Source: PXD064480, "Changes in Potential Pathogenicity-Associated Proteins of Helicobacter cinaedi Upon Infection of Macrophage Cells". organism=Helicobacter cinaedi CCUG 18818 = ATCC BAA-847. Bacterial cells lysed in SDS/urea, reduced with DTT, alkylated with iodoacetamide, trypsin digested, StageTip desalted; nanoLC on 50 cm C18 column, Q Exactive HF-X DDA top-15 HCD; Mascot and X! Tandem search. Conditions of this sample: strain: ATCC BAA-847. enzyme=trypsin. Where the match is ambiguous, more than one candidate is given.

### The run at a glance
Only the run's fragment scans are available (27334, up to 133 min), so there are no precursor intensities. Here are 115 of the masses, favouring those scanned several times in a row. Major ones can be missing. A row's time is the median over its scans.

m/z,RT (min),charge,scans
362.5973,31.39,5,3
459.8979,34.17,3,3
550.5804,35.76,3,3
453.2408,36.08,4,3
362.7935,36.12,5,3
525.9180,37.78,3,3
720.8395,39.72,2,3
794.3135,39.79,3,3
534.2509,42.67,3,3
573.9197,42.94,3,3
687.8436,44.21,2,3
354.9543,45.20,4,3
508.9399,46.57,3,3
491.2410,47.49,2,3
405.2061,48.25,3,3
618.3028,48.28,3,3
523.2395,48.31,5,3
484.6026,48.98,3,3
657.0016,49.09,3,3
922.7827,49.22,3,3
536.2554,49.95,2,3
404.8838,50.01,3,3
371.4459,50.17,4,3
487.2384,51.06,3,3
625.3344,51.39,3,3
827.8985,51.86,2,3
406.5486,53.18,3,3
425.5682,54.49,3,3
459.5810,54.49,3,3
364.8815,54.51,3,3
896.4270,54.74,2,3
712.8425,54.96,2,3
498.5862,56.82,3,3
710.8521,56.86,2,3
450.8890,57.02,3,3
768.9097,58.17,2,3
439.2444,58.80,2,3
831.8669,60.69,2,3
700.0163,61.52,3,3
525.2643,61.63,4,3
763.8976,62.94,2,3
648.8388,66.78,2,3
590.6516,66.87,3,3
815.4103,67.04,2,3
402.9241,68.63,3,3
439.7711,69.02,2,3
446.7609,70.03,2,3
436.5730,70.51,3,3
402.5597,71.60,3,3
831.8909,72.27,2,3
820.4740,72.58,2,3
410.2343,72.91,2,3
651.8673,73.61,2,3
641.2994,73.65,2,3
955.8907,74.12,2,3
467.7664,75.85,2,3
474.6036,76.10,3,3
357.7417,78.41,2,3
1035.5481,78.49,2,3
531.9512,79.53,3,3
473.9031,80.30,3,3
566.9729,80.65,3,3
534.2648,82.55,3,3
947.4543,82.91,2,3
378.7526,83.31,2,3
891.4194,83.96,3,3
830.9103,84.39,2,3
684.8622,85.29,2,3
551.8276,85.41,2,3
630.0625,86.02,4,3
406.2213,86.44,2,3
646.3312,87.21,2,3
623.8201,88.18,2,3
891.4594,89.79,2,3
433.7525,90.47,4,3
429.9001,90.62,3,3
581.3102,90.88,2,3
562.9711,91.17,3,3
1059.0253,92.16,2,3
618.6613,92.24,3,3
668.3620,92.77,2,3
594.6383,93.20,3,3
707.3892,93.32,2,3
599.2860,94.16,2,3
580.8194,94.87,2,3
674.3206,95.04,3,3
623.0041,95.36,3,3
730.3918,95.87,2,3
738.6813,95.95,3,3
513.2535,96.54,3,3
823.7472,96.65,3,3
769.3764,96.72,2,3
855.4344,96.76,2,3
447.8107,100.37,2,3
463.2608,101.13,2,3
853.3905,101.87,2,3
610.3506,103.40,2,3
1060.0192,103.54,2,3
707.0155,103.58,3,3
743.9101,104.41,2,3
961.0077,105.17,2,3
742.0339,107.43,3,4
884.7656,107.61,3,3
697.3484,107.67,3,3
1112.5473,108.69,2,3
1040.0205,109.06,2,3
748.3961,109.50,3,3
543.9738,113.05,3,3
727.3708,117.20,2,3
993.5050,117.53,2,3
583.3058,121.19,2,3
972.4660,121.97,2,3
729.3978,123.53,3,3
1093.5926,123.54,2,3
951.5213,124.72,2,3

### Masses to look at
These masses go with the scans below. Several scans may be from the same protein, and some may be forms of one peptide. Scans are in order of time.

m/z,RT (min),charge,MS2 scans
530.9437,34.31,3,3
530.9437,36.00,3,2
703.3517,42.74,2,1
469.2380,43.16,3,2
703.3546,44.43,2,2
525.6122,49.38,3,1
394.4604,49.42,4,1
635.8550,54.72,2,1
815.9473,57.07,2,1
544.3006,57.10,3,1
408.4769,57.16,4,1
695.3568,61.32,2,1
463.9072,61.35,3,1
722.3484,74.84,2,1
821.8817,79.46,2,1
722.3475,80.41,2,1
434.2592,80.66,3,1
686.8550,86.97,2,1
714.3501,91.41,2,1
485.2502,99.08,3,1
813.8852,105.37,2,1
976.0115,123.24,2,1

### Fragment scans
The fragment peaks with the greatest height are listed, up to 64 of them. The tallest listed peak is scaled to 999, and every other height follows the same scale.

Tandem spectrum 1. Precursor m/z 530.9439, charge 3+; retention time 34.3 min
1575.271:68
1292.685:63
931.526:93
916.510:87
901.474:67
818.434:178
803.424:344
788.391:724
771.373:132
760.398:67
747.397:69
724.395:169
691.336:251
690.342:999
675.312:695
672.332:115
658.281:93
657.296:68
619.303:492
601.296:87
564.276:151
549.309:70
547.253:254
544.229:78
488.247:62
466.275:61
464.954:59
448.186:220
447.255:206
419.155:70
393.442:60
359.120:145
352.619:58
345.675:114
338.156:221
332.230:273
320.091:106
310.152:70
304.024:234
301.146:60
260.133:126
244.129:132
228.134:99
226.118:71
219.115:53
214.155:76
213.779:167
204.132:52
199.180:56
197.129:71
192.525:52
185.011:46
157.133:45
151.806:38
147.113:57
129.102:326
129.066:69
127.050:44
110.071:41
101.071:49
Assignment: KGDM(ox)VQIIAGDDKGK
Estimated confidence: secure
Protein: Large ribosomal subunit protein uL24 (rplX, A0AAI8QGK7)
Marked peaks: 147.113 (y1), 204.132 (y2), 332.230 (y3), 447.255 (y4), 619.303 (y6), 310.152 (y6++), 690.342 (y7), 345.675 (y7++), 803.424 (y8), 916.510 (y9), 488.247 (y14+++), 301.146 (b3), 448.186 (b4), 547.253 (b5), 675.312 (b6), 338.156 (b6++), 788.391 (b7), 901.474 (b8), 129.102 (y1-H2O), 601.296 (y6-H2O), 672.332 (y7-H2O), 657.296 (b6-H2O), 658.281 (b6-NH3), 724.395 (b7-CH4SO), 771.373 (b7-NH3), 564.276 (b11-NH3++), 760.398 (a7), 129.066 (int(AG)), 228.134 (int(VQ)), 244.129 (int(DK)), 320.091 (int(GDM(ox))), 359.120 (int(AGDD)), 101.071 (immonium Q)

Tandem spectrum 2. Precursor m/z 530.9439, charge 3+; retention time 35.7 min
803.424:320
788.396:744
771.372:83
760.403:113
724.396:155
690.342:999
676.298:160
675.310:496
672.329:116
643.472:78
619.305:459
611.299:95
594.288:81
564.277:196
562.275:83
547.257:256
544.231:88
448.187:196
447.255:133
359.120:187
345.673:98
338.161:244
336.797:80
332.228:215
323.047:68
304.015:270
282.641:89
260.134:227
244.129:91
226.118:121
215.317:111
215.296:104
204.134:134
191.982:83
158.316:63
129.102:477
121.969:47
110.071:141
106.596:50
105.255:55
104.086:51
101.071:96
Same precursor as scan 1. The peaks in common include scan 1's b7, y2, y3, y4, y6, y7, y7++ and y8.
Assignment: KGDM(ox)VQIIAGDDKGK
Estimated confidence: secure
Protein: Large ribosomal subunit protein uL24 (rplX, A0AAI8QGK7)
Marked peaks: 204.134 (y2), 332.228 (y3), 447.255 (y4), 562.275 (y5), 619.305 (y6), 690.342 (y7), 345.673 (y7++), 803.424 (y8), 448.187 (b4), 547.257 (b5), 675.310 (b6), 338.161 (b6++), 788.396 (b7), 129.102 (y1-H2O), 672.329 (y7-H2O), 724.396 (b7-CH4SO), 771.372 (b7-NH3), 564.277 (b11-NH3++), 760.403 (a7), 244.129 (int(DK)), 359.120 (int(AGDD)), 101.071 (immonium Q)

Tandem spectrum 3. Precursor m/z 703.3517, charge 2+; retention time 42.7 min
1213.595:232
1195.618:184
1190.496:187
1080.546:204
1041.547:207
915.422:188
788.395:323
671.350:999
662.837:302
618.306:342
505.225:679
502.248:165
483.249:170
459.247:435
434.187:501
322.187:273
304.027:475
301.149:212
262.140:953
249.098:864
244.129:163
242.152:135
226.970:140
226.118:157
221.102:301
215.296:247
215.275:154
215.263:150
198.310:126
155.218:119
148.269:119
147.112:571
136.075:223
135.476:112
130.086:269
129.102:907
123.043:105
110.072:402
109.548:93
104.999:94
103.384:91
Compared with scan 1, the neutral mass is about 185.12 Da lighter. Shared peaks include that scan's b3, b7 and y1. Shifted by that mass: scan 1's y4 to 262.140 (y2 here), y6 to 434.187 (y4 here), y7 to 505.225 (y5 here), y8 to 618.306 (y6 here).
Assignment: KGDM(ox)VQIIAGDDK
Estimated confidence: secure
Protein: Large ribosomal subunit protein uL24 (rplX, A0AAI8QGK7)
Marked peaks: 147.112 (y1), 262.140 (y2), 434.187 (y4), 505.225 (y5), 618.306 (y6), 301.149 (b3), 788.395 (b7), 129.102 (y1-H2O), 130.086 (y1-NH3), 244.129 (y2-H2O), 1213.595 (y12-CH4SO), 671.350 (precursor-CH4SO++)

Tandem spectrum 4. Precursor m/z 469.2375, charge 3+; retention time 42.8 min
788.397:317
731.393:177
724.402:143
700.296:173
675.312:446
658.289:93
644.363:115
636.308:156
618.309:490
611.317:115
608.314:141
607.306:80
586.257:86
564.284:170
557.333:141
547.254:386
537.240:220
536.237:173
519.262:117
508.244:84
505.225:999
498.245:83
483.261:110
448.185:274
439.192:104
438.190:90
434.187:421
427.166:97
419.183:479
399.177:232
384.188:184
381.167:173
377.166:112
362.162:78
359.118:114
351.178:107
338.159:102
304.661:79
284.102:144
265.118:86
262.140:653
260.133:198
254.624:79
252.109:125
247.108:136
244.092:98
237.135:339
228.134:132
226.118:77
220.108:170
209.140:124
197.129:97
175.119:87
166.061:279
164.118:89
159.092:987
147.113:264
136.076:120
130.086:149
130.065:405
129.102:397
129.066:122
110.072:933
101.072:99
The same neutral mass as scan 3, in a different charge state and at about the same time. Shared peaks include that scan's b7, y1, y2, y4, y5 and y6.
Assignment: KGDM(ox)VQIIAGDDK
Estimated confidence: secure
Protein: Large ribosomal subunit protein uL24 (rplX, A0AAI8QGK7)
Marked peaks: 147.113 (y1), 262.140 (y2), 377.166 (y3), 434.187 (y4), 505.225 (y5), 618.309 (y6), 731.393 (y7), 448.185 (b4), 547.254 (b5), 675.312 (b6), 338.159 (b6++), 788.397 (b7), 129.102 (y1-H2O), 130.086 (y1-NH3), 384.188 (b4-CH4SO), 611.317 (b6-CH4SO), 658.289 (b6-NH3), 724.402 (b7-CH4SO), 519.262 (a5), 244.092 (int(AGD)), 359.118 (int(AGDD)), 101.072 (immonium Q)

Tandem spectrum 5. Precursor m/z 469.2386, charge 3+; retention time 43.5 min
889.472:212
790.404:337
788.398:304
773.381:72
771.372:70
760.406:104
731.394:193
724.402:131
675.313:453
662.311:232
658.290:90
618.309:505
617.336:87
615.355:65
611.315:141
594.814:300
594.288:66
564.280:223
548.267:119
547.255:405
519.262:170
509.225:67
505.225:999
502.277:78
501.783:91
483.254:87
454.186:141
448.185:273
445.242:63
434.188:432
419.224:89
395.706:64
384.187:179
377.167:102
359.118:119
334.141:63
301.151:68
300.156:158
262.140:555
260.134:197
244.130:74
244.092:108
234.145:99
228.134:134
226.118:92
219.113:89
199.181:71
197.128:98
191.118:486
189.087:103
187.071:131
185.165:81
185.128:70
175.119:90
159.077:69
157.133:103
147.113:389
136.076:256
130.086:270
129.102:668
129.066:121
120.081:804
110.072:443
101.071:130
The same precursor as scan 4. The peaks in common include scan 4's b7, y1, y2, y3, y4, y5, y6 and y7.
Assignment: KGDM(ox)VQIIAGDDK
Estimated confidence: secure
Protein: Large ribosomal subunit protein uL24 (rplX, A0AAI8QGK7)
Marked peaks: 147.113 (y1), 262.140 (y2), 377.167 (y3), 189.087 (y3++), 434.188 (y4), 505.225 (y5), 618.309 (y6), 731.394 (y7), 301.151 (b3), 448.185 (b4), 547.255 (b5), 675.313 (b6), 788.398 (b7), 129.102 (y1-H2O), 130.086 (y1-NH3), 244.130 (y2-H2O), 384.187 (b4-CH4SO), 483.254 (b5-CH4SO), 611.315 (b6-CH4SO), 658.290 (b6-NH3), 724.402 (b7-CH4SO), 771.372 (b7-NH3), 519.262 (a5), 760.406 (a7), 129.066 (int(AG)), 157.133 (int(IA-CO)), 185.128 (int(IA)), 228.134 (int(VQ)), 244.092 (int(AGD)), 359.118 (int(AGDD)), 101.071 (immonium Q)

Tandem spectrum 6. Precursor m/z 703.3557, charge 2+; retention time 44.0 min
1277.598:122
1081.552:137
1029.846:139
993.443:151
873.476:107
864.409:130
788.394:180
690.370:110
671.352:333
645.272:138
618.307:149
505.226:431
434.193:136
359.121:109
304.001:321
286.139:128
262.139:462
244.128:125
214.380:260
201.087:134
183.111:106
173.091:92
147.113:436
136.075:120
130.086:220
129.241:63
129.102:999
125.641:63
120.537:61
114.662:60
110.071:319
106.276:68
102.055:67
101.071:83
The same neutral mass as scan 5, at another charge. Shared peaks include scan 5's b7, y1, y2, y4, y5 and y6.
Assignment: KGDM(ox)VQIIAGDDK
Estimated confidence: secure
Protein: Large ribosomal subunit protein uL24 (rplX, A0AAI8QGK7)
Marked peaks: 147.113 (y1), 262.139 (y2), 434.193 (y4), 505.226 (y5), 618.307 (y6), 1277.598 (y12), 788.394 (b7), 129.102 (y1-H2O), 130.086 (y1-NH3), 244.128 (y2-H2O), 671.352 (precursor-CH4SO++), 359.121 (int(AGDD)), 101.071 (immonium Q)

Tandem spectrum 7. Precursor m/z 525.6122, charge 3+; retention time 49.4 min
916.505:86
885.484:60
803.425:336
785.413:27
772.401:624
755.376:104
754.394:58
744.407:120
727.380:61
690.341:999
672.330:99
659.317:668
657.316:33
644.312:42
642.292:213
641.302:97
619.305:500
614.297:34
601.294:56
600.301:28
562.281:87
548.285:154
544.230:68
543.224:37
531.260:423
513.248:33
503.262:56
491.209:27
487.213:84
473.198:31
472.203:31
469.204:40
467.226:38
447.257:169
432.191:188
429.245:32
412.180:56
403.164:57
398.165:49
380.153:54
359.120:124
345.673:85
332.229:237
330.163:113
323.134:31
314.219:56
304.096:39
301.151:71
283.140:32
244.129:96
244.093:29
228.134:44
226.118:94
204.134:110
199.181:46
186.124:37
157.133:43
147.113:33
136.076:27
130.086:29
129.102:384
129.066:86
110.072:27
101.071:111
Compared with scan 1, this peptide measures about 16.00 Da lighter. The peaks in common include that scan's y2, y3, y4, y6, y7, y7++, y8 and y9. Moved by the same mass, divided by the ion's charge: that scan's b4 to 432.191, b5 to 531.260, b6 to 659.317, b6++ to 330.163, b7 to 772.401.
Assignment: KGDMVQIIAGDDKGK
Estimated confidence: secure
Protein: Large ribosomal subunit protein uL24 (rplX, A0AAI8QGK7)
Marked peaks: 147.113 (y1), 204.134 (y2), 332.229 (y3), 447.257 (y4), 562.281 (y5), 619.305 (y6), 690.341 (y7), 345.673 (y7++), 803.425 (y8), 916.505 (y9), 186.124 (b2), 301.151 (b3), 432.191 (b4), 531.260 (b5), 659.317 (b6), 330.163 (b6++), 772.401 (b7), 885.484 (b8), 129.102 (y1-H2O), 130.086 (y1-NH3), 314.219 (y3-H2O), 429.245 (y4-H2O), 601.294 (y6-H2O), 672.330 (y7-H2O), 785.413 (y8-H2O), 283.140 (b3-H2O), 513.248 (b5-H2O), 641.302 (b6-H2O), 642.292 (b6-NH3), 754.394 (b7-H2O), 755.376 (b7-NH3), 503.262 (a5), 744.407 (a7), 129.066 (int(AG)), 228.134 (int(VQ)), 244.093 (int(AGD)), 244.129 (int(DK)), 304.096 (int(GDM)), 359.120 (int(AGDD)), 403.164 (int(GDMV)), 101.071 (immonium Q)

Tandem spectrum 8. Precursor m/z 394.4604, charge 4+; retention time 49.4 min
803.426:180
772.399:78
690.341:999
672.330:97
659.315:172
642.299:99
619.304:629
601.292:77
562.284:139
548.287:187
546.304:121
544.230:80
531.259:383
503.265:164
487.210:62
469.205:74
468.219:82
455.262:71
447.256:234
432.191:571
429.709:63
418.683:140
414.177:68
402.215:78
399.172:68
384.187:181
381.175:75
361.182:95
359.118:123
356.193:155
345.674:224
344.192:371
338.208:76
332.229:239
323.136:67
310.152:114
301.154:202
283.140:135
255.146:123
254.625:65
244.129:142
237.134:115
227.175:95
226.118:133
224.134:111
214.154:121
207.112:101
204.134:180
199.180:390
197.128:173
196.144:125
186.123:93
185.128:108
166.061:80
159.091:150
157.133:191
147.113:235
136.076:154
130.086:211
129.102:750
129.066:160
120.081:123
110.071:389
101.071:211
The same neutral mass as scan 7, in a different charge state and at about the same time. Recurring here: that scan's y2, y3, y4, y5, y6, y7, y7++ and y8.
Assignment: KGDMVQIIAGDDKGK
Estimated confidence: secure
Protein: Large ribosomal subunit protein uL24 (rplX, A0AAI8QGK7)
Marked peaks: 147.113 (y1), 204.134 (y2), 332.229 (y3), 447.256 (y4), 224.134 (y4++), 562.284 (y5), 619.304 (y6), 310.152 (y6++), 690.341 (y7), 345.674 (y7++), 803.426 (y8), 402.215 (y8++), 186.123 (b2), 301.154 (b3), 432.191 (b4), 531.259 (b5), 659.315 (b6), 772.399 (b7), 129.102 (y1-H2O), 130.086 (y1-NH3), 601.292 (y6-H2O), 672.330 (y7-H2O), 283.140 (b3-H2O), 414.177 (b4-H2O), 503.265 (a5), 129.066 (int(AG)), 157.133 (int(IA-CO)), 185.128 (int(IA)), 199.180 (int(II-CO)), 227.175 (int(II)), 244.129 (int(DK)), 359.118 (int(AGDD)), 101.071 (immonium Q)

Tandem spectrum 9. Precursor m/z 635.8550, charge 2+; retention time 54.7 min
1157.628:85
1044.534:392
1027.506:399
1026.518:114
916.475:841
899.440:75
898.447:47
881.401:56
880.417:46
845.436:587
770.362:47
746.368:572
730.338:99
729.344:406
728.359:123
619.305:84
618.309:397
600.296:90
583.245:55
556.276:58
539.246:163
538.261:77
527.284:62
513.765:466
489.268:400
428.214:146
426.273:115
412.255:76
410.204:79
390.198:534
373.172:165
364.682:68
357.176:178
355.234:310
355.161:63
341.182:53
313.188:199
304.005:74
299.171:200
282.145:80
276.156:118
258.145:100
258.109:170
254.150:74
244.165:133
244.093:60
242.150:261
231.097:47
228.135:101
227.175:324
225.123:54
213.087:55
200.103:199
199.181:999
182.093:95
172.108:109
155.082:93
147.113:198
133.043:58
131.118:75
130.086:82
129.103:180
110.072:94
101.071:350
Assignment: ILQAVQEVNEK
Estimated confidence: secure
Protein: UDP-glucose 6-dehydrogenase (HCBAA847_1968, A0AAI8MPB0)
Marked peaks: 147.113 (y1), 276.156 (y2), 390.198 (y3), 489.268 (y4), 618.309 (y5), 746.368 (y6), 845.436 (y7), 916.475 (y8), 1044.534 (y9), 227.175 (b2), 355.234 (b3), 426.273 (b4), 129.103 (y1-H2O), 130.086 (y1-NH3), 258.145 (y2-H2O), 373.172 (y3-NH3), 600.296 (y5-H2O), 728.359 (y6-H2O), 729.344 (y6-NH3), 364.682 (y6-H2O++), 899.440 (y8-NH3), 1026.518 (y9-H2O), 1027.506 (y9-NH3), 513.765 (y9-H2O++), 199.181 (a2), 172.108 (int(QA-CO)), 200.103 (int(QA)), 228.135 (int(VQ)), 242.150 (int(LQ)), 244.093 (int(NE)), 258.109 (int(QE)), 299.171 (int(QAV)), 313.188 (int(LQA)), 357.176 (int(VQE)), 412.255 (int(LQAV)), 428.214 (int(AVQE)), 101.071 (immonium Q)

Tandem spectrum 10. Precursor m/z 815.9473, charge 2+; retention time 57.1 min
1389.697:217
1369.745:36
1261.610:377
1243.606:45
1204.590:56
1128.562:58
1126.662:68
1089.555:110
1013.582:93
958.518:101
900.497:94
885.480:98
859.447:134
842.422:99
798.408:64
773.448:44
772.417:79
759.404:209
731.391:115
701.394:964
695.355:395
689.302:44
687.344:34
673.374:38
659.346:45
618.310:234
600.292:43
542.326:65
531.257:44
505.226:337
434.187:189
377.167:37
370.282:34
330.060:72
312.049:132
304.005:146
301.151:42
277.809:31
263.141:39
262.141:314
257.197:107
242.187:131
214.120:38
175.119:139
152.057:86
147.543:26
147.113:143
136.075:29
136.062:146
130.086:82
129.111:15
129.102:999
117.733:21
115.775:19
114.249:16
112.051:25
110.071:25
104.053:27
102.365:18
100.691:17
Against scan 6, this peptide measures about 225.18 Da heavier. Shared peaks include that scan's y1, y2, y4, y5 and y6. Shifted by that mass: scan 6's b7 to 1013.582 (b9 here).
Assignment: IKKGDMVQIIAGDDK
Estimated confidence: secure
Protein: Large ribosomal subunit protein uL24 (rplX, A0AAI8QGK7)
Marked peaks: 147.113 (y1), 262.141 (y2), 377.167 (y3), 434.187 (y4), 505.226 (y5), 618.310 (y6), 731.391 (y7), 859.447 (y8), 958.518 (y9), 1089.555 (y10), 1204.590 (y11), 1261.610 (y12), 1389.697 (y13), 695.355 (y13++), 759.404 (y14++), 242.187 (b2), 370.282 (b3), 542.326 (b5), 673.374 (b6), 900.497 (b8), 1013.582 (b9), 1126.662 (b10), 1369.745 (b13), 129.102 (y1-H2O), 130.086 (y1-NH3), 600.292 (y6-H2O), 842.422 (y8-NH3), 1243.606 (y12-H2O), 257.197 (int(KK)), 301.151 (int(KGD)), 104.053 (immonium M)

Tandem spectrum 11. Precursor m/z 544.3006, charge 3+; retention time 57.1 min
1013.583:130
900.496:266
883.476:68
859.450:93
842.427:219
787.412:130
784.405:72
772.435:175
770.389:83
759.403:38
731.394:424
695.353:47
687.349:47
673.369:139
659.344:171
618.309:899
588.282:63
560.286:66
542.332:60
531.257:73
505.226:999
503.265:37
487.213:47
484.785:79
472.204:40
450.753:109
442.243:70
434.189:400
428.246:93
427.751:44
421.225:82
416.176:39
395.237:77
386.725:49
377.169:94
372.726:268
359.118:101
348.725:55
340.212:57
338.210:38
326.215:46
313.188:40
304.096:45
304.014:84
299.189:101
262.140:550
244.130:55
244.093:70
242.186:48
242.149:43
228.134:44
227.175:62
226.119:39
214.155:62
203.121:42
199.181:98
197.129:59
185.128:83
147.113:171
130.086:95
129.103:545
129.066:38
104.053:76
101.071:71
The same neutral mass as scan 10, in a different charge state and at about the same time. Shared peaks include scan 10's y3, y4, y5, y6, y7, y8, y13++ and y14++.
Assignment: IKKGDMVQIIAGDDK
Estimated confidence: secure
Protein: Large ribosomal subunit protein uL24 (rplX, A0AAI8QGK7)
Marked peaks: 147.113 (y1), 262.140 (y2), 377.169 (y3), 434.189 (y4), 505.226 (y5), 618.309 (y6), 731.394 (y7), 859.450 (y8), 695.353 (y13++), 759.403 (y14++), 242.186 (b2), 214.155 (b4++), 542.332 (b5), 673.369 (b6), 772.435 (b7), 386.725 (b7++), 900.496 (b8), 450.753 (b8++), 1013.583 (b9), 129.103 (y1-H2O), 130.086 (y1-NH3), 244.130 (y2-H2O), 416.176 (y4-H2O), 487.213 (y5-H2O), 842.427 (y8-NH3), 421.225 (y8-H2O++), 883.476 (b8-NH3), 442.243 (b8-NH3++), 129.066 (int(AG)), 185.128 (int(IA)), 199.181 (int(II-CO)), 227.175 (int(II)), 228.134 (int(VQ)), 242.149 (int(QI)), 244.093 (int(AGD)), 304.096 (int(GDM)), 359.118 (int(AGDD)), 101.071 (immonium Q), 104.053 (immonium M)

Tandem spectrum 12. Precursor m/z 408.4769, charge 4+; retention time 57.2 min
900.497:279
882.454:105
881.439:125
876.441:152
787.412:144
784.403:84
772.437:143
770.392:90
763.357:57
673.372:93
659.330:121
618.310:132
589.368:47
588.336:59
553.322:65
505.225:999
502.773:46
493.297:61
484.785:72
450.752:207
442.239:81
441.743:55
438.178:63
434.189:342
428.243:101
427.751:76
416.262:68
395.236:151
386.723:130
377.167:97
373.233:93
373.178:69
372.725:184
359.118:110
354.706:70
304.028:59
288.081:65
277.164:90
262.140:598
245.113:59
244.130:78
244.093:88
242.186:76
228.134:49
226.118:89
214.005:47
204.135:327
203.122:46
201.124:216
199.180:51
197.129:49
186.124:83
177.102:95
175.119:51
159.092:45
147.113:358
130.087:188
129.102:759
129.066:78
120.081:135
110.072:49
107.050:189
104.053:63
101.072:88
The same neutral mass as scan 11, in a different charge state and at about the same time. Shared peaks include scan 11's b8, b8++, y1, y2, y3, y4, y5 and y6.
Assignment: IKKGDMVQIIAGDDK
Estimated confidence: secure
Protein: Large ribosomal subunit protein uL24 (rplX, A0AAI8QGK7)
Marked peaks: 147.113 (y1), 262.140 (y2), 377.167 (y3), 434.189 (y4), 505.225 (y5), 618.310 (y6), 242.186 (b2), 673.372 (b6), 772.437 (b7), 386.723 (b7++), 900.497 (b8), 450.752 (b8++), 129.102 (y1-H2O), 130.087 (y1-NH3), 244.130 (y2-H2O), 245.113 (y2-NH3), 441.743 (b8-H2O++), 442.239 (b8-NH3++), 129.066 (int(AG)), 186.124 (int(KG)), 228.134 (int(VQ)), 244.093 (int(AGD)), 288.081 (int(GDD)), 359.118 (int(AGDD)), 101.072 (immonium Q), 104.053 (immonium M)

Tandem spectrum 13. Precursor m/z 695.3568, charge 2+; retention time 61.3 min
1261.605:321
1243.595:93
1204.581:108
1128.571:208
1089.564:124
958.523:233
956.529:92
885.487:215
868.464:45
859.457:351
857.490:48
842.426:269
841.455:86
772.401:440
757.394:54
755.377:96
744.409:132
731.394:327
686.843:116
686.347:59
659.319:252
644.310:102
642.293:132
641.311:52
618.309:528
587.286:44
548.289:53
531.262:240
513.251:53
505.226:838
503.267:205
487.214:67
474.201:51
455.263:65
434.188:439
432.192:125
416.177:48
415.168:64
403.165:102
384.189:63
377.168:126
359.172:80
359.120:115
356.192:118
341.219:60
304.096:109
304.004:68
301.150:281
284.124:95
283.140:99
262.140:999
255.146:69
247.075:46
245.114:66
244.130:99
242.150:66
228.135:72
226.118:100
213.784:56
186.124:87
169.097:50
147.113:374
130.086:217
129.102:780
Compared with scan 3, the neutral mass is about 15.99 Da lighter. Shared peaks include that scan's b3, y1, y2, y4, y5 and y6. Moved by the same mass: that scan's b7 to 772.401.
Assignment: KGDMVQIIAGDDK
Estimated confidence: secure
Protein: Large ribosomal subunit protein uL24 (rplX, A0AAI8QGK7)
Marked peaks: 147.113 (y1), 262.140 (y2), 377.168 (y3), 434.188 (y4), 505.226 (y5), 618.309 (y6), 731.394 (y7), 859.457 (y8), 958.523 (y9), 1089.564 (y10), 1204.581 (y11), 1261.605 (y12), 186.124 (b2), 301.150 (b3), 432.192 (b4), 531.262 (b5), 659.319 (b6), 772.401 (b7), 885.487 (b8), 956.529 (b9), 1128.571 (b11), 1243.595 (b12), 129.102 (y1-H2O), 130.086 (y1-NH3), 244.130 (y2-H2O), 245.114 (y2-NH3), 416.177 (y4-H2O), 487.214 (y5-H2O), 842.426 (y8-NH3), 169.097 (b2-NH3), 283.140 (b3-H2O), 284.124 (b3-NH3), 415.168 (b4-NH3), 513.251 (b5-H2O), 641.311 (b6-H2O), 642.293 (b6-NH3), 755.377 (b7-NH3), 868.464 (b8-NH3), 503.267 (a5), 744.409 (a7), 857.490 (a8), 686.347 (precursor-H2O++), 686.843 (precursor-NH3++), 228.135 (int(VQ)), 242.150 (int(QI)), 247.075 (int(DM)), 304.096 (int(GDM)), 341.219 (int(VQI)), 359.120 (int(AGDD)), 359.172 (int(MVQ)), 403.165 (int(GDMV)), 474.201 (int(DMVQ))

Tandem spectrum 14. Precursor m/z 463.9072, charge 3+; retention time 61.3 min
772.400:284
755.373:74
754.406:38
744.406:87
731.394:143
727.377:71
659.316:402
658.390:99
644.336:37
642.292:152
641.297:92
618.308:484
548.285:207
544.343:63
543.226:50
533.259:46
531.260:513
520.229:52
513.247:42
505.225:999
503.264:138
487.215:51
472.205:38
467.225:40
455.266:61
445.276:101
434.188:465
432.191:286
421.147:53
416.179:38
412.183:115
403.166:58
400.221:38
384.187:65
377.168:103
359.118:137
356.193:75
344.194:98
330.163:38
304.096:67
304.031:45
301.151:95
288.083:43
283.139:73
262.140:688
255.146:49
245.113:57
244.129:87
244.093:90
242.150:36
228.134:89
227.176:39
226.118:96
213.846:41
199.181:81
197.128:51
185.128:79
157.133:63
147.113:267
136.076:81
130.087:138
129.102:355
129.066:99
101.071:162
The same neutral mass as scan 13, in a different charge state and at about the same time. The peaks in common include that scan's b7, y1, y2, y3, y4, y5, y6 and y7.
Assignment: KGDMVQIIAGDDK
Estimated confidence: secure
Protein: Large ribosomal subunit protein uL24 (rplX, A0AAI8QGK7)
Marked peaks: 147.113 (y1), 262.140 (y2), 377.168 (y3), 434.188 (y4), 505.225 (y5), 618.308 (y6), 731.394 (y7), 301.151 (b3), 432.191 (b4), 531.260 (b5), 659.316 (b6), 330.163 (b6++), 772.400 (b7), 129.102 (y1-H2O), 130.087 (y1-NH3), 244.129 (y2-H2O), 245.113 (y2-NH3), 416.179 (y4-H2O), 487.215 (y5-H2O), 283.139 (b3-H2O), 513.247 (b5-H2O), 642.292 (b6-NH3), 755.373 (b7-NH3), 503.264 (a5), 744.406 (a7), 129.066 (int(AG)), 157.133 (int(IA-CO)), 185.128 (int(IA)), 199.181 (int(II-CO)), 227.176 (int(II)), 228.134 (int(VQ)), 242.150 (int(QI)), 244.093 (int(AGD)), 288.083 (int(GDD)), 304.096 (int(GDM)), 359.118 (int(AGDD)), 403.166 (int(GDMV)), 101.071 (immonium Q)

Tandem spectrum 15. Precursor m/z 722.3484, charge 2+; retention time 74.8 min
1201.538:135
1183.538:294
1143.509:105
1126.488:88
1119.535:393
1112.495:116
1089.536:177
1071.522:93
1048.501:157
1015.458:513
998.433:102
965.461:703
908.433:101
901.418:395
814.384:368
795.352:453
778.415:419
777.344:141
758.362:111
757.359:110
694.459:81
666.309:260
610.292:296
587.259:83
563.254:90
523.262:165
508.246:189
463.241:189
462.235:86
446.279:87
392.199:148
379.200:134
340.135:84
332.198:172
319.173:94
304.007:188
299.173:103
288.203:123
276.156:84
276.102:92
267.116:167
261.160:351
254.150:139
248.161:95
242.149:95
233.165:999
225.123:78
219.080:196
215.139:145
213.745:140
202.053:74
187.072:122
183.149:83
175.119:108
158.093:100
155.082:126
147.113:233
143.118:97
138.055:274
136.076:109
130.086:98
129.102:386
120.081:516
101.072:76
Assignment: FIAM(ox)GIESAEMTK
Estimated confidence: secure
Protein: UDP-glucose 6-dehydrogenase (HCBAA847_1968, A0AAI8MPB0)
Marked peaks: 147.113 (y1), 248.161 (y2), 379.200 (y3), 508.246 (y4), 666.309 (y6), 795.352 (y7), 908.433 (y8), 965.461 (y9), 1112.495 (y10), 1183.538 (y11), 261.160 (b2), 332.198 (b3), 129.102 (y1-H2O), 130.086 (y1-NH3), 777.344 (y7-H2O), 1048.501 (y10-CH4SO), 1119.535 (y11-CH4SO), 233.165 (a2), 276.102 (int(AM(ox)G)), 120.081 (immonium F)
Probably mixed in: EGLQNSGFSGFSGR (2+), giving 175.119 (y1), 187.072 (b2), 319.173 (y3), 523.262 (y5), 610.292 (y6), 757.359 (y7), 814.384 (y8), 901.418 (y9), 1015.458 (y10)

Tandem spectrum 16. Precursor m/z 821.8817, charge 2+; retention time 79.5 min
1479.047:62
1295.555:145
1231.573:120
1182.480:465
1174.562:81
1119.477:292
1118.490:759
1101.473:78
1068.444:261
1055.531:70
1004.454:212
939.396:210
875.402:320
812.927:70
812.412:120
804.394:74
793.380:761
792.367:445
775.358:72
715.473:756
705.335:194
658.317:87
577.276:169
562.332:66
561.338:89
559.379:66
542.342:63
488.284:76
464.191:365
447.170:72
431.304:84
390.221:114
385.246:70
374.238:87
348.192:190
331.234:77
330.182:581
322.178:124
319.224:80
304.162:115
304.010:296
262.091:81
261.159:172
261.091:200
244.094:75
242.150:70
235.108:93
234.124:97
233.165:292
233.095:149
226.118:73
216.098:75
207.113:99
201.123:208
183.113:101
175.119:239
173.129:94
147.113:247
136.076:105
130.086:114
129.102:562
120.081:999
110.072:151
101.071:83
Assignment: ISFINEM(ox)SQIC(cam)ER
Estimated confidence: secure
Protein: UDP-glucose 6-dehydrogenase (HCBAA847_1968, A0AAI8MPB0)
Marked peaks: 175.119 (y1), 304.162 (y2), 464.191 (y3), 577.276 (y4), 705.335 (y5), 792.367 (y6), 939.396 (y7), 1068.444 (y8), 1182.480 (y9), 201.123 (b2), 348.192 (b3), 447.170 (y3-NH3), 875.402 (y7-CH4SO), 1118.490 (y9-CH4SO), 1231.573 (y10-CH4SO), 183.113 (b2-H2O), 330.182 (b3-H2O), 173.129 (a2), 101.071 (immonium Q), 120.081 (immonium F)

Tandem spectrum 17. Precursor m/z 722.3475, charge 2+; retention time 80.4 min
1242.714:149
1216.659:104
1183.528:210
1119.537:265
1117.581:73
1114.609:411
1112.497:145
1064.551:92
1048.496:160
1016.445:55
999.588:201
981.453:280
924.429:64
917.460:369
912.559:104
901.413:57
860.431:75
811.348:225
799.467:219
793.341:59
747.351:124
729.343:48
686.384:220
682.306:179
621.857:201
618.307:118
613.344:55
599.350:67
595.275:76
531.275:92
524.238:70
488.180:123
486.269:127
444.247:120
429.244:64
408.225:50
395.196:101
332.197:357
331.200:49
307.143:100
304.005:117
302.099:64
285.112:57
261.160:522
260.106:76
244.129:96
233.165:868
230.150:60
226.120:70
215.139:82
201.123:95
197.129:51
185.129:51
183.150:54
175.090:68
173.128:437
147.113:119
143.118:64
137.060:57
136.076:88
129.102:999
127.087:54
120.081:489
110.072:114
Same precursor as scan 15, but 6 min later. A modification may sit on another residue here, which would move the fragments between the two sites. Recurring here: that scan's b2, b3, y1, y10 and y11.
Assignment: FIAMGIESAEM(ox)TK
Estimated confidence: secure
Protein: UDP-glucose 6-dehydrogenase (HCBAA847_1968, A0AAI8MPB0)
Marked peaks: 147.113 (y1), 395.196 (y3), 524.238 (y4), 595.275 (y5), 682.306 (y6), 811.348 (y7), 924.429 (y8), 981.453 (y9), 1112.497 (y10), 1183.528 (y11), 261.160 (b2), 332.197 (b3), 129.102 (y1-H2O), 230.150 (y2-H2O), 331.200 (y3-CH4SO), 531.275 (y5-CH4SO), 618.307 (y6-CH4SO), 747.351 (y7-CH4SO), 793.341 (y7-H2O), 860.431 (y8-CH4SO), 917.460 (y9-CH4SO), 1048.496 (y10-CH4SO), 1119.537 (y11-CH4SO), 233.165 (a2), 260.106 (int(AMG)), 120.081 (immonium F)

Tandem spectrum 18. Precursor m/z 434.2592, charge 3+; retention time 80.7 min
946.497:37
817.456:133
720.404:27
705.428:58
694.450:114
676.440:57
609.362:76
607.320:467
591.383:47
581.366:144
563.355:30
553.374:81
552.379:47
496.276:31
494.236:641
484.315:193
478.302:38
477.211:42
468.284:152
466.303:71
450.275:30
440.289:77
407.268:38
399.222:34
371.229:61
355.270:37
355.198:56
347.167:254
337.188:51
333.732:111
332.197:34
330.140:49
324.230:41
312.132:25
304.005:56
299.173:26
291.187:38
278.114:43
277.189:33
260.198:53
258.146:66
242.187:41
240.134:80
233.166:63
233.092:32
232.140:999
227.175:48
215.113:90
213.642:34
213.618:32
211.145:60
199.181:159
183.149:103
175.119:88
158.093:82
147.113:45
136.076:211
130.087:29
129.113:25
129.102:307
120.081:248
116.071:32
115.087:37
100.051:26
Assignment: LLKEPIIFDGR
Estimated confidence: secure
Protein: UDP-glucose 6-dehydrogenase (HCBAA847_1968, A0AAI8MPB0)
Marked peaks: 175.119 (y1), 232.140 (y2), 347.167 (y3), 494.236 (y4), 607.320 (y5), 720.404 (y6), 817.456 (y7), 946.497 (y8), 227.175 (b2), 355.270 (b3), 484.315 (b4), 581.366 (b5), 291.187 (b5++), 694.450 (b6), 158.093 (y1-NH3), 215.113 (y2-NH3), 330.140 (y3-NH3), 477.211 (y4-NH3), 466.303 (b4-H2O), 563.355 (b5-H2O), 676.440 (b6-H2O), 199.181 (a2), 553.374 (a5), 183.149 (int(PI-CO)), 211.145 (int(PI)), 240.134 (int(KE-H2O)), 242.187 (int(LK)), 258.146 (int(KE)), 324.230 (int(PII)), 337.188 (int(KEP-H2O)), 355.198 (int(KEP)), 371.229 (int(LKE)), 468.284 (int(LKEP)), 120.081 (immonium F), 129.113 (immonium R)

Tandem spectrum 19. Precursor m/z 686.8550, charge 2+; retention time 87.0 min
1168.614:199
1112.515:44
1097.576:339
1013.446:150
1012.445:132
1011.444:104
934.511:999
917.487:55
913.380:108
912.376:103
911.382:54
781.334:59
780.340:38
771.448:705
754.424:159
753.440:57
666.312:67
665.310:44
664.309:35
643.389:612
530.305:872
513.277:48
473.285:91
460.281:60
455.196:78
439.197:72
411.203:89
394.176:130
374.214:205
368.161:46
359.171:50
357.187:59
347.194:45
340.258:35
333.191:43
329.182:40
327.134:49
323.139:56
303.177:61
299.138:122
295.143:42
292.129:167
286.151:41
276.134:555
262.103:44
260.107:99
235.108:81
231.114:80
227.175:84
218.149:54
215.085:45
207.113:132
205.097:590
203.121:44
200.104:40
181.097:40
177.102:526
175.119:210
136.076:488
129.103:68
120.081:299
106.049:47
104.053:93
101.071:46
Assignment: GFAYYQIGVAQR
Estimated confidence: secure
Protein: UDP-glucose 6-dehydrogenase (HCBAA847_1968, A0AAI8MPB0)
Marked peaks: 175.119 (y1), 303.177 (y2), 374.214 (y3), 473.285 (y4), 530.305 (y5), 643.389 (y6), 771.448 (y7), 934.511 (y8), 1097.576 (y9), 1168.614 (y10), 205.097 (b2), 276.134 (b3), 439.197 (b4), 286.151 (y2-NH3), 357.187 (y3-NH3), 513.277 (y5-NH3), 754.424 (y7-NH3), 917.487 (y8-NH3), 177.102 (a2), 411.203 (a4), 200.104 (int(AQ)), 207.113 (int(AY-CO)), 235.108 (int(AY)), 292.129 (int(YQ)), 299.138 (int(YY-CO)), 327.134 (int(YY)), 455.196 (int(YYQ)), 101.071 (immonium Q), 120.081 (immonium F), 136.076 (immonium Y)

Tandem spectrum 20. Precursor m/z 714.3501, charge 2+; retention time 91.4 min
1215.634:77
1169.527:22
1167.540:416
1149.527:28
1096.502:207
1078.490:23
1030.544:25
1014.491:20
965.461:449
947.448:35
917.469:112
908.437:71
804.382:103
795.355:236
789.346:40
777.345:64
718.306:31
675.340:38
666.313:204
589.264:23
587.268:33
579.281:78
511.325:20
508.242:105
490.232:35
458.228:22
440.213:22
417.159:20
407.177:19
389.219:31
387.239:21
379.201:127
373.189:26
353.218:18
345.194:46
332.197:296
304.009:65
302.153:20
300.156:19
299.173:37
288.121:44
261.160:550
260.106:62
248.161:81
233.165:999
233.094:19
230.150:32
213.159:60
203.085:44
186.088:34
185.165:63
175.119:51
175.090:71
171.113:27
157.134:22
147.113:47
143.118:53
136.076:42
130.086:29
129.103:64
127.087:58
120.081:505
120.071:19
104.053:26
Compared with scan 17, the neutral mass is about 15.99 Da lighter. The peaks in common include scan 17's b2, b3 and y1. Shifted by that mass: scan 17's y3 to 379.201, y4 to 508.242, y5 to 579.281, y6 to 666.313, y7 to 795.355.
Assignment: FIAMGIESAEMTK
Estimated confidence: secure
Protein: UDP-glucose 6-dehydrogenase (HCBAA847_1968, A0AAI8MPB0)
Marked peaks: 147.113 (y1), 248.161 (y2), 379.201 (y3), 508.242 (y4), 579.281 (y5), 666.313 (y6), 795.355 (y7), 908.437 (y8), 965.461 (y9), 1096.502 (y10), 1167.540 (y11), 261.160 (b2), 332.197 (b3), 129.103 (y1-H2O), 130.086 (y1-NH3), 230.150 (y2-H2O), 490.232 (y4-H2O), 777.345 (y7-H2O), 947.448 (y9-H2O), 1078.490 (y10-H2O), 1149.527 (y11-H2O), 233.165 (a2), 143.118 (int(GI-CO)), 171.113 (int(GI)), 175.090 (int(AM-CO)), 203.085 (int(AM)), 233.094 (int(MT)), 260.106 (int(AMG)), 288.121 (int(ESA)), 300.156 (int(GIE)), 302.153 (int(MGI)), 373.189 (int(IAMG)), 417.159 (int(ESAE)), 104.053 (immonium M), 120.081 (immonium F)

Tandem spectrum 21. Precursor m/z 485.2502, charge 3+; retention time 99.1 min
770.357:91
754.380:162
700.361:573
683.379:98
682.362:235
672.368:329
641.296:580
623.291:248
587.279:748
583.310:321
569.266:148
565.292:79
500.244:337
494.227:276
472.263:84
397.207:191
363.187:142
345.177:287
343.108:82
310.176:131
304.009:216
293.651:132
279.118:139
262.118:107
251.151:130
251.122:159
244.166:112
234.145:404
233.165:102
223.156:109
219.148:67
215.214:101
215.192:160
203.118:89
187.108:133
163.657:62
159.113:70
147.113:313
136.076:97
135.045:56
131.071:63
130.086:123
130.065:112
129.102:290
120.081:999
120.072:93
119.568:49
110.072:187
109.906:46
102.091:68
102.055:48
Assignment: DRLDSIIFMESK
Estimated confidence: secure
Protein: UDP-glucose 6-dehydrogenase (HCBAA847_1968, A0AAI8MPB0)
Marked peaks: 147.113 (y1), 234.145 (y2), 363.187 (y3), 494.227 (y4), 641.296 (y5), 754.380 (y6), 500.244 (b4), 587.279 (b5), 700.361 (b6), 129.102 (y1-H2O), 130.086 (y1-NH3), 345.177 (y3-H2O), 623.291 (y5-H2O), 569.266 (b5-H2O), 672.368 (a6), 251.122 (int(FM-CO)), 279.118 (int(FM)), 102.055 (immonium E), 120.081 (immonium F)

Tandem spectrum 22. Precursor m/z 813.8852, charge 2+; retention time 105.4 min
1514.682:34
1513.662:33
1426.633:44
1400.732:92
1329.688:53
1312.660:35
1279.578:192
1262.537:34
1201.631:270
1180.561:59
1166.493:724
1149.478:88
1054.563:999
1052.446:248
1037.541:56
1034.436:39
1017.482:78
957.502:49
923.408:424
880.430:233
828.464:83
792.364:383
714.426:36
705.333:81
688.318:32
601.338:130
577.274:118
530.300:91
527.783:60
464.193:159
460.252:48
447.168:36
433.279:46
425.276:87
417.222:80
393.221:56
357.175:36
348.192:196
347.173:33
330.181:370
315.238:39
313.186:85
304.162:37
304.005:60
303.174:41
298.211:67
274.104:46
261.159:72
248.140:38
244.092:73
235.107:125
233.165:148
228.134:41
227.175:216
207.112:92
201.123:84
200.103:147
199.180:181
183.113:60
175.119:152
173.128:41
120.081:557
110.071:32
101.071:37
Compared with scan 16, the neutral mass is about 15.99 Da lighter. Shared peaks include that scan's b2, b3, y1, y2, y3, y4, y5 and y6. Shifted by that mass: that scan's y7 to 923.408, y8 to 1052.446, y9 to 1166.493.
Assignment: ISFINEMSQIC(cam)ER
Estimated confidence: secure
Protein: UDP-glucose 6-dehydrogenase (HCBAA847_1968, A0AAI8MPB0)
Marked peaks: 175.119 (y1), 304.162 (y2), 464.193 (y3), 577.274 (y4), 705.333 (y5), 792.364 (y6), 923.408 (y7), 1052.446 (y8), 1166.493 (y9), 1279.578 (y10), 1426.633 (y11), 1513.662 (y12), 201.123 (b2), 348.192 (b3), 447.168 (y3-NH3), 1034.436 (y8-H2O), 1149.478 (y9-NH3), 1262.537 (y10-NH3), 183.113 (b2-H2O), 330.181 (b3-H2O), 173.128 (a2), 207.112 (int(SF-CO)), 228.134 (int(IN)), 233.165 (int(FI-CO)), 235.107 (int(SF)), 244.092 (int(NE)), 261.159 (int(FI)), 357.175 (int(INE)), 101.071 (immonium Q), 120.081 (immonium F)
Probably mixed in: ILAQFPENLALNQR (2+), giving 227.175 (b2), 298.211 (b3), 417.222 (y3), 530.300 (y4), 601.338 (y5), 714.426 (y6), 828.464 (y7), 1054.563 (y9), 1201.631 (y10), 1329.688 (y11), 1400.732 (y12)

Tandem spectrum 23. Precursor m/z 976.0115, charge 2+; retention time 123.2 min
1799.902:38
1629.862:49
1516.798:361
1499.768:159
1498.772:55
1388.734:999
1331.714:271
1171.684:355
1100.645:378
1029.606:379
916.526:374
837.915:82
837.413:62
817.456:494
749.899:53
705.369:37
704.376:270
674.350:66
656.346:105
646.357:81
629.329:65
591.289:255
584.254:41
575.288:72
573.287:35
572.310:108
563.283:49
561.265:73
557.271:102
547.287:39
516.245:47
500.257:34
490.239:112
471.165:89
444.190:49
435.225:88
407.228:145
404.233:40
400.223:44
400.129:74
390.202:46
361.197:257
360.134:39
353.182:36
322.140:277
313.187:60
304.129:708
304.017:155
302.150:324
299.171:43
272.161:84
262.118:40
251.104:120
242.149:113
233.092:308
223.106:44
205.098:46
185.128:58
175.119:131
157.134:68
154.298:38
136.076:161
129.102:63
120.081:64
Assignment: YSALQGC(cam)AALVLLTEWR
Estimated confidence: secure
Protein: UDP-glucose 6-dehydrogenase (HCBAA847_1968, A0AAI8MPB0)
Marked peaks: 175.119 (y1), 361.197 (y2), 490.239 (y3), 591.289 (y4), 704.376 (y5), 817.456 (y6), 916.526 (y7), 1029.606 (y8), 1100.645 (y9), 1171.684 (y10), 1331.714 (y11), 1388.734 (y12), 1516.798 (y13), 251.104 (b2), 322.140 (b3), 435.225 (b4), 563.283 (b5), 1498.772 (y13-H2O), 1499.768 (y13-NH3), 749.899 (y13-H2O++), 233.092 (b2-H2O), 304.129 (b3-H2O), 223.106 (a2), 407.228 (a4), 157.134 (int(AL-CO)), 185.128 (int(AL)), 242.149 (int(LQ)), 272.161 (int(SAL)), 299.171 (int(LQG)), 313.187 (int(ALQ)), 360.134 (int(GC(cam)AA)), 136.076 (immonium Y)

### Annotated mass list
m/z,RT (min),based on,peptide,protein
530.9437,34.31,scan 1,KGDM(ox)VQIIAGDDKGK,rplX
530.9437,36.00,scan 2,KGDM(ox)VQIIAGDDKGK,rplX
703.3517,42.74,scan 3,KGDM(ox)VQIIAGDDK,rplX
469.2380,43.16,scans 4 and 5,KGDM(ox)VQIIAGDDK,rplX
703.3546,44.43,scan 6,KGDM(ox)VQIIAGDDK,rplX
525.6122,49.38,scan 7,KGDMVQIIAGDDKGK,rplX
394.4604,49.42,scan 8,KGDMVQIIAGDDKGK,rplX
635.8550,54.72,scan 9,ILQAVQEVNEK,UDP-glucose 6-dehydrogenase (A0AAI8MPB0)
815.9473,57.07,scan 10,IKKGDMVQIIAGDDK,rplX
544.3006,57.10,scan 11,IKKGDMVQIIAGDDK,rplX
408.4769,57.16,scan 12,IKKGDMVQIIAGDDK,rplX
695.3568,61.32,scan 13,KGDMVQIIAGDDK,rplX
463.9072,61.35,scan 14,KGDMVQIIAGDDK,rplX
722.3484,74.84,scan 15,FIAM(ox)GIESAEMTK,UDP-glucose 6-dehydrogenase (A0AAI8MPB0)
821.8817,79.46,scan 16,ISFINEM(ox)SQIC(cam)ER,UDP-glucose 6-dehydrogenase (A0AAI8MPB0)
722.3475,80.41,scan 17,FIAMGIESAEM(ox)TK,UDP-glucose 6-dehydrogenase (A0AAI8MPB0)
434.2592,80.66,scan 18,LLKEPIIFDGR,UDP-glucose 6-dehydrogenase (A0AAI8MPB0)
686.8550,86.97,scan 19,GFAYYQIGVAQR,UDP-glucose 6-dehydrogenase (A0AAI8MPB0)
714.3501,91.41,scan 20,FIAMGIESAEMTK,UDP-glucose 6-dehydrogenase (A0AAI8MPB0)
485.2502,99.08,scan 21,DRLDSIIFMESK,UDP-glucose 6-dehydrogenase (A0AAI8MPB0)
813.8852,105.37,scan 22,ISFINEMSQIC(cam)ER,UDP-glucose 6-dehydrogenase (A0AAI8MPB0)
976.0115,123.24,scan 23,YSALQGC(cam)AALVLLTEWR,UDP-glucose 6-dehydrogenase (A0AAI8MPB0)

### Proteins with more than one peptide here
- Scans 1, 2, 3, 4, 5, 6, 7, 8, 10, 11, 12, 13 and 14: 3 peptides of Large ribosomal subunit protein uL24 (rplX, A0AAI8QGK7). These scans cover residues 6-22 of its 78 residues.
- Scans 9, 15, 16, 17, 18, 19, 20, 21, 22 and 23: 7 peptides of UDP-glucose 6-dehydrogenase (HCBAA847_1968, A0AAI8MPB0). These scans cover residues 285-297, 308-320, 374-384, 456-484, 497-507 and 519-530 of its 531 residues.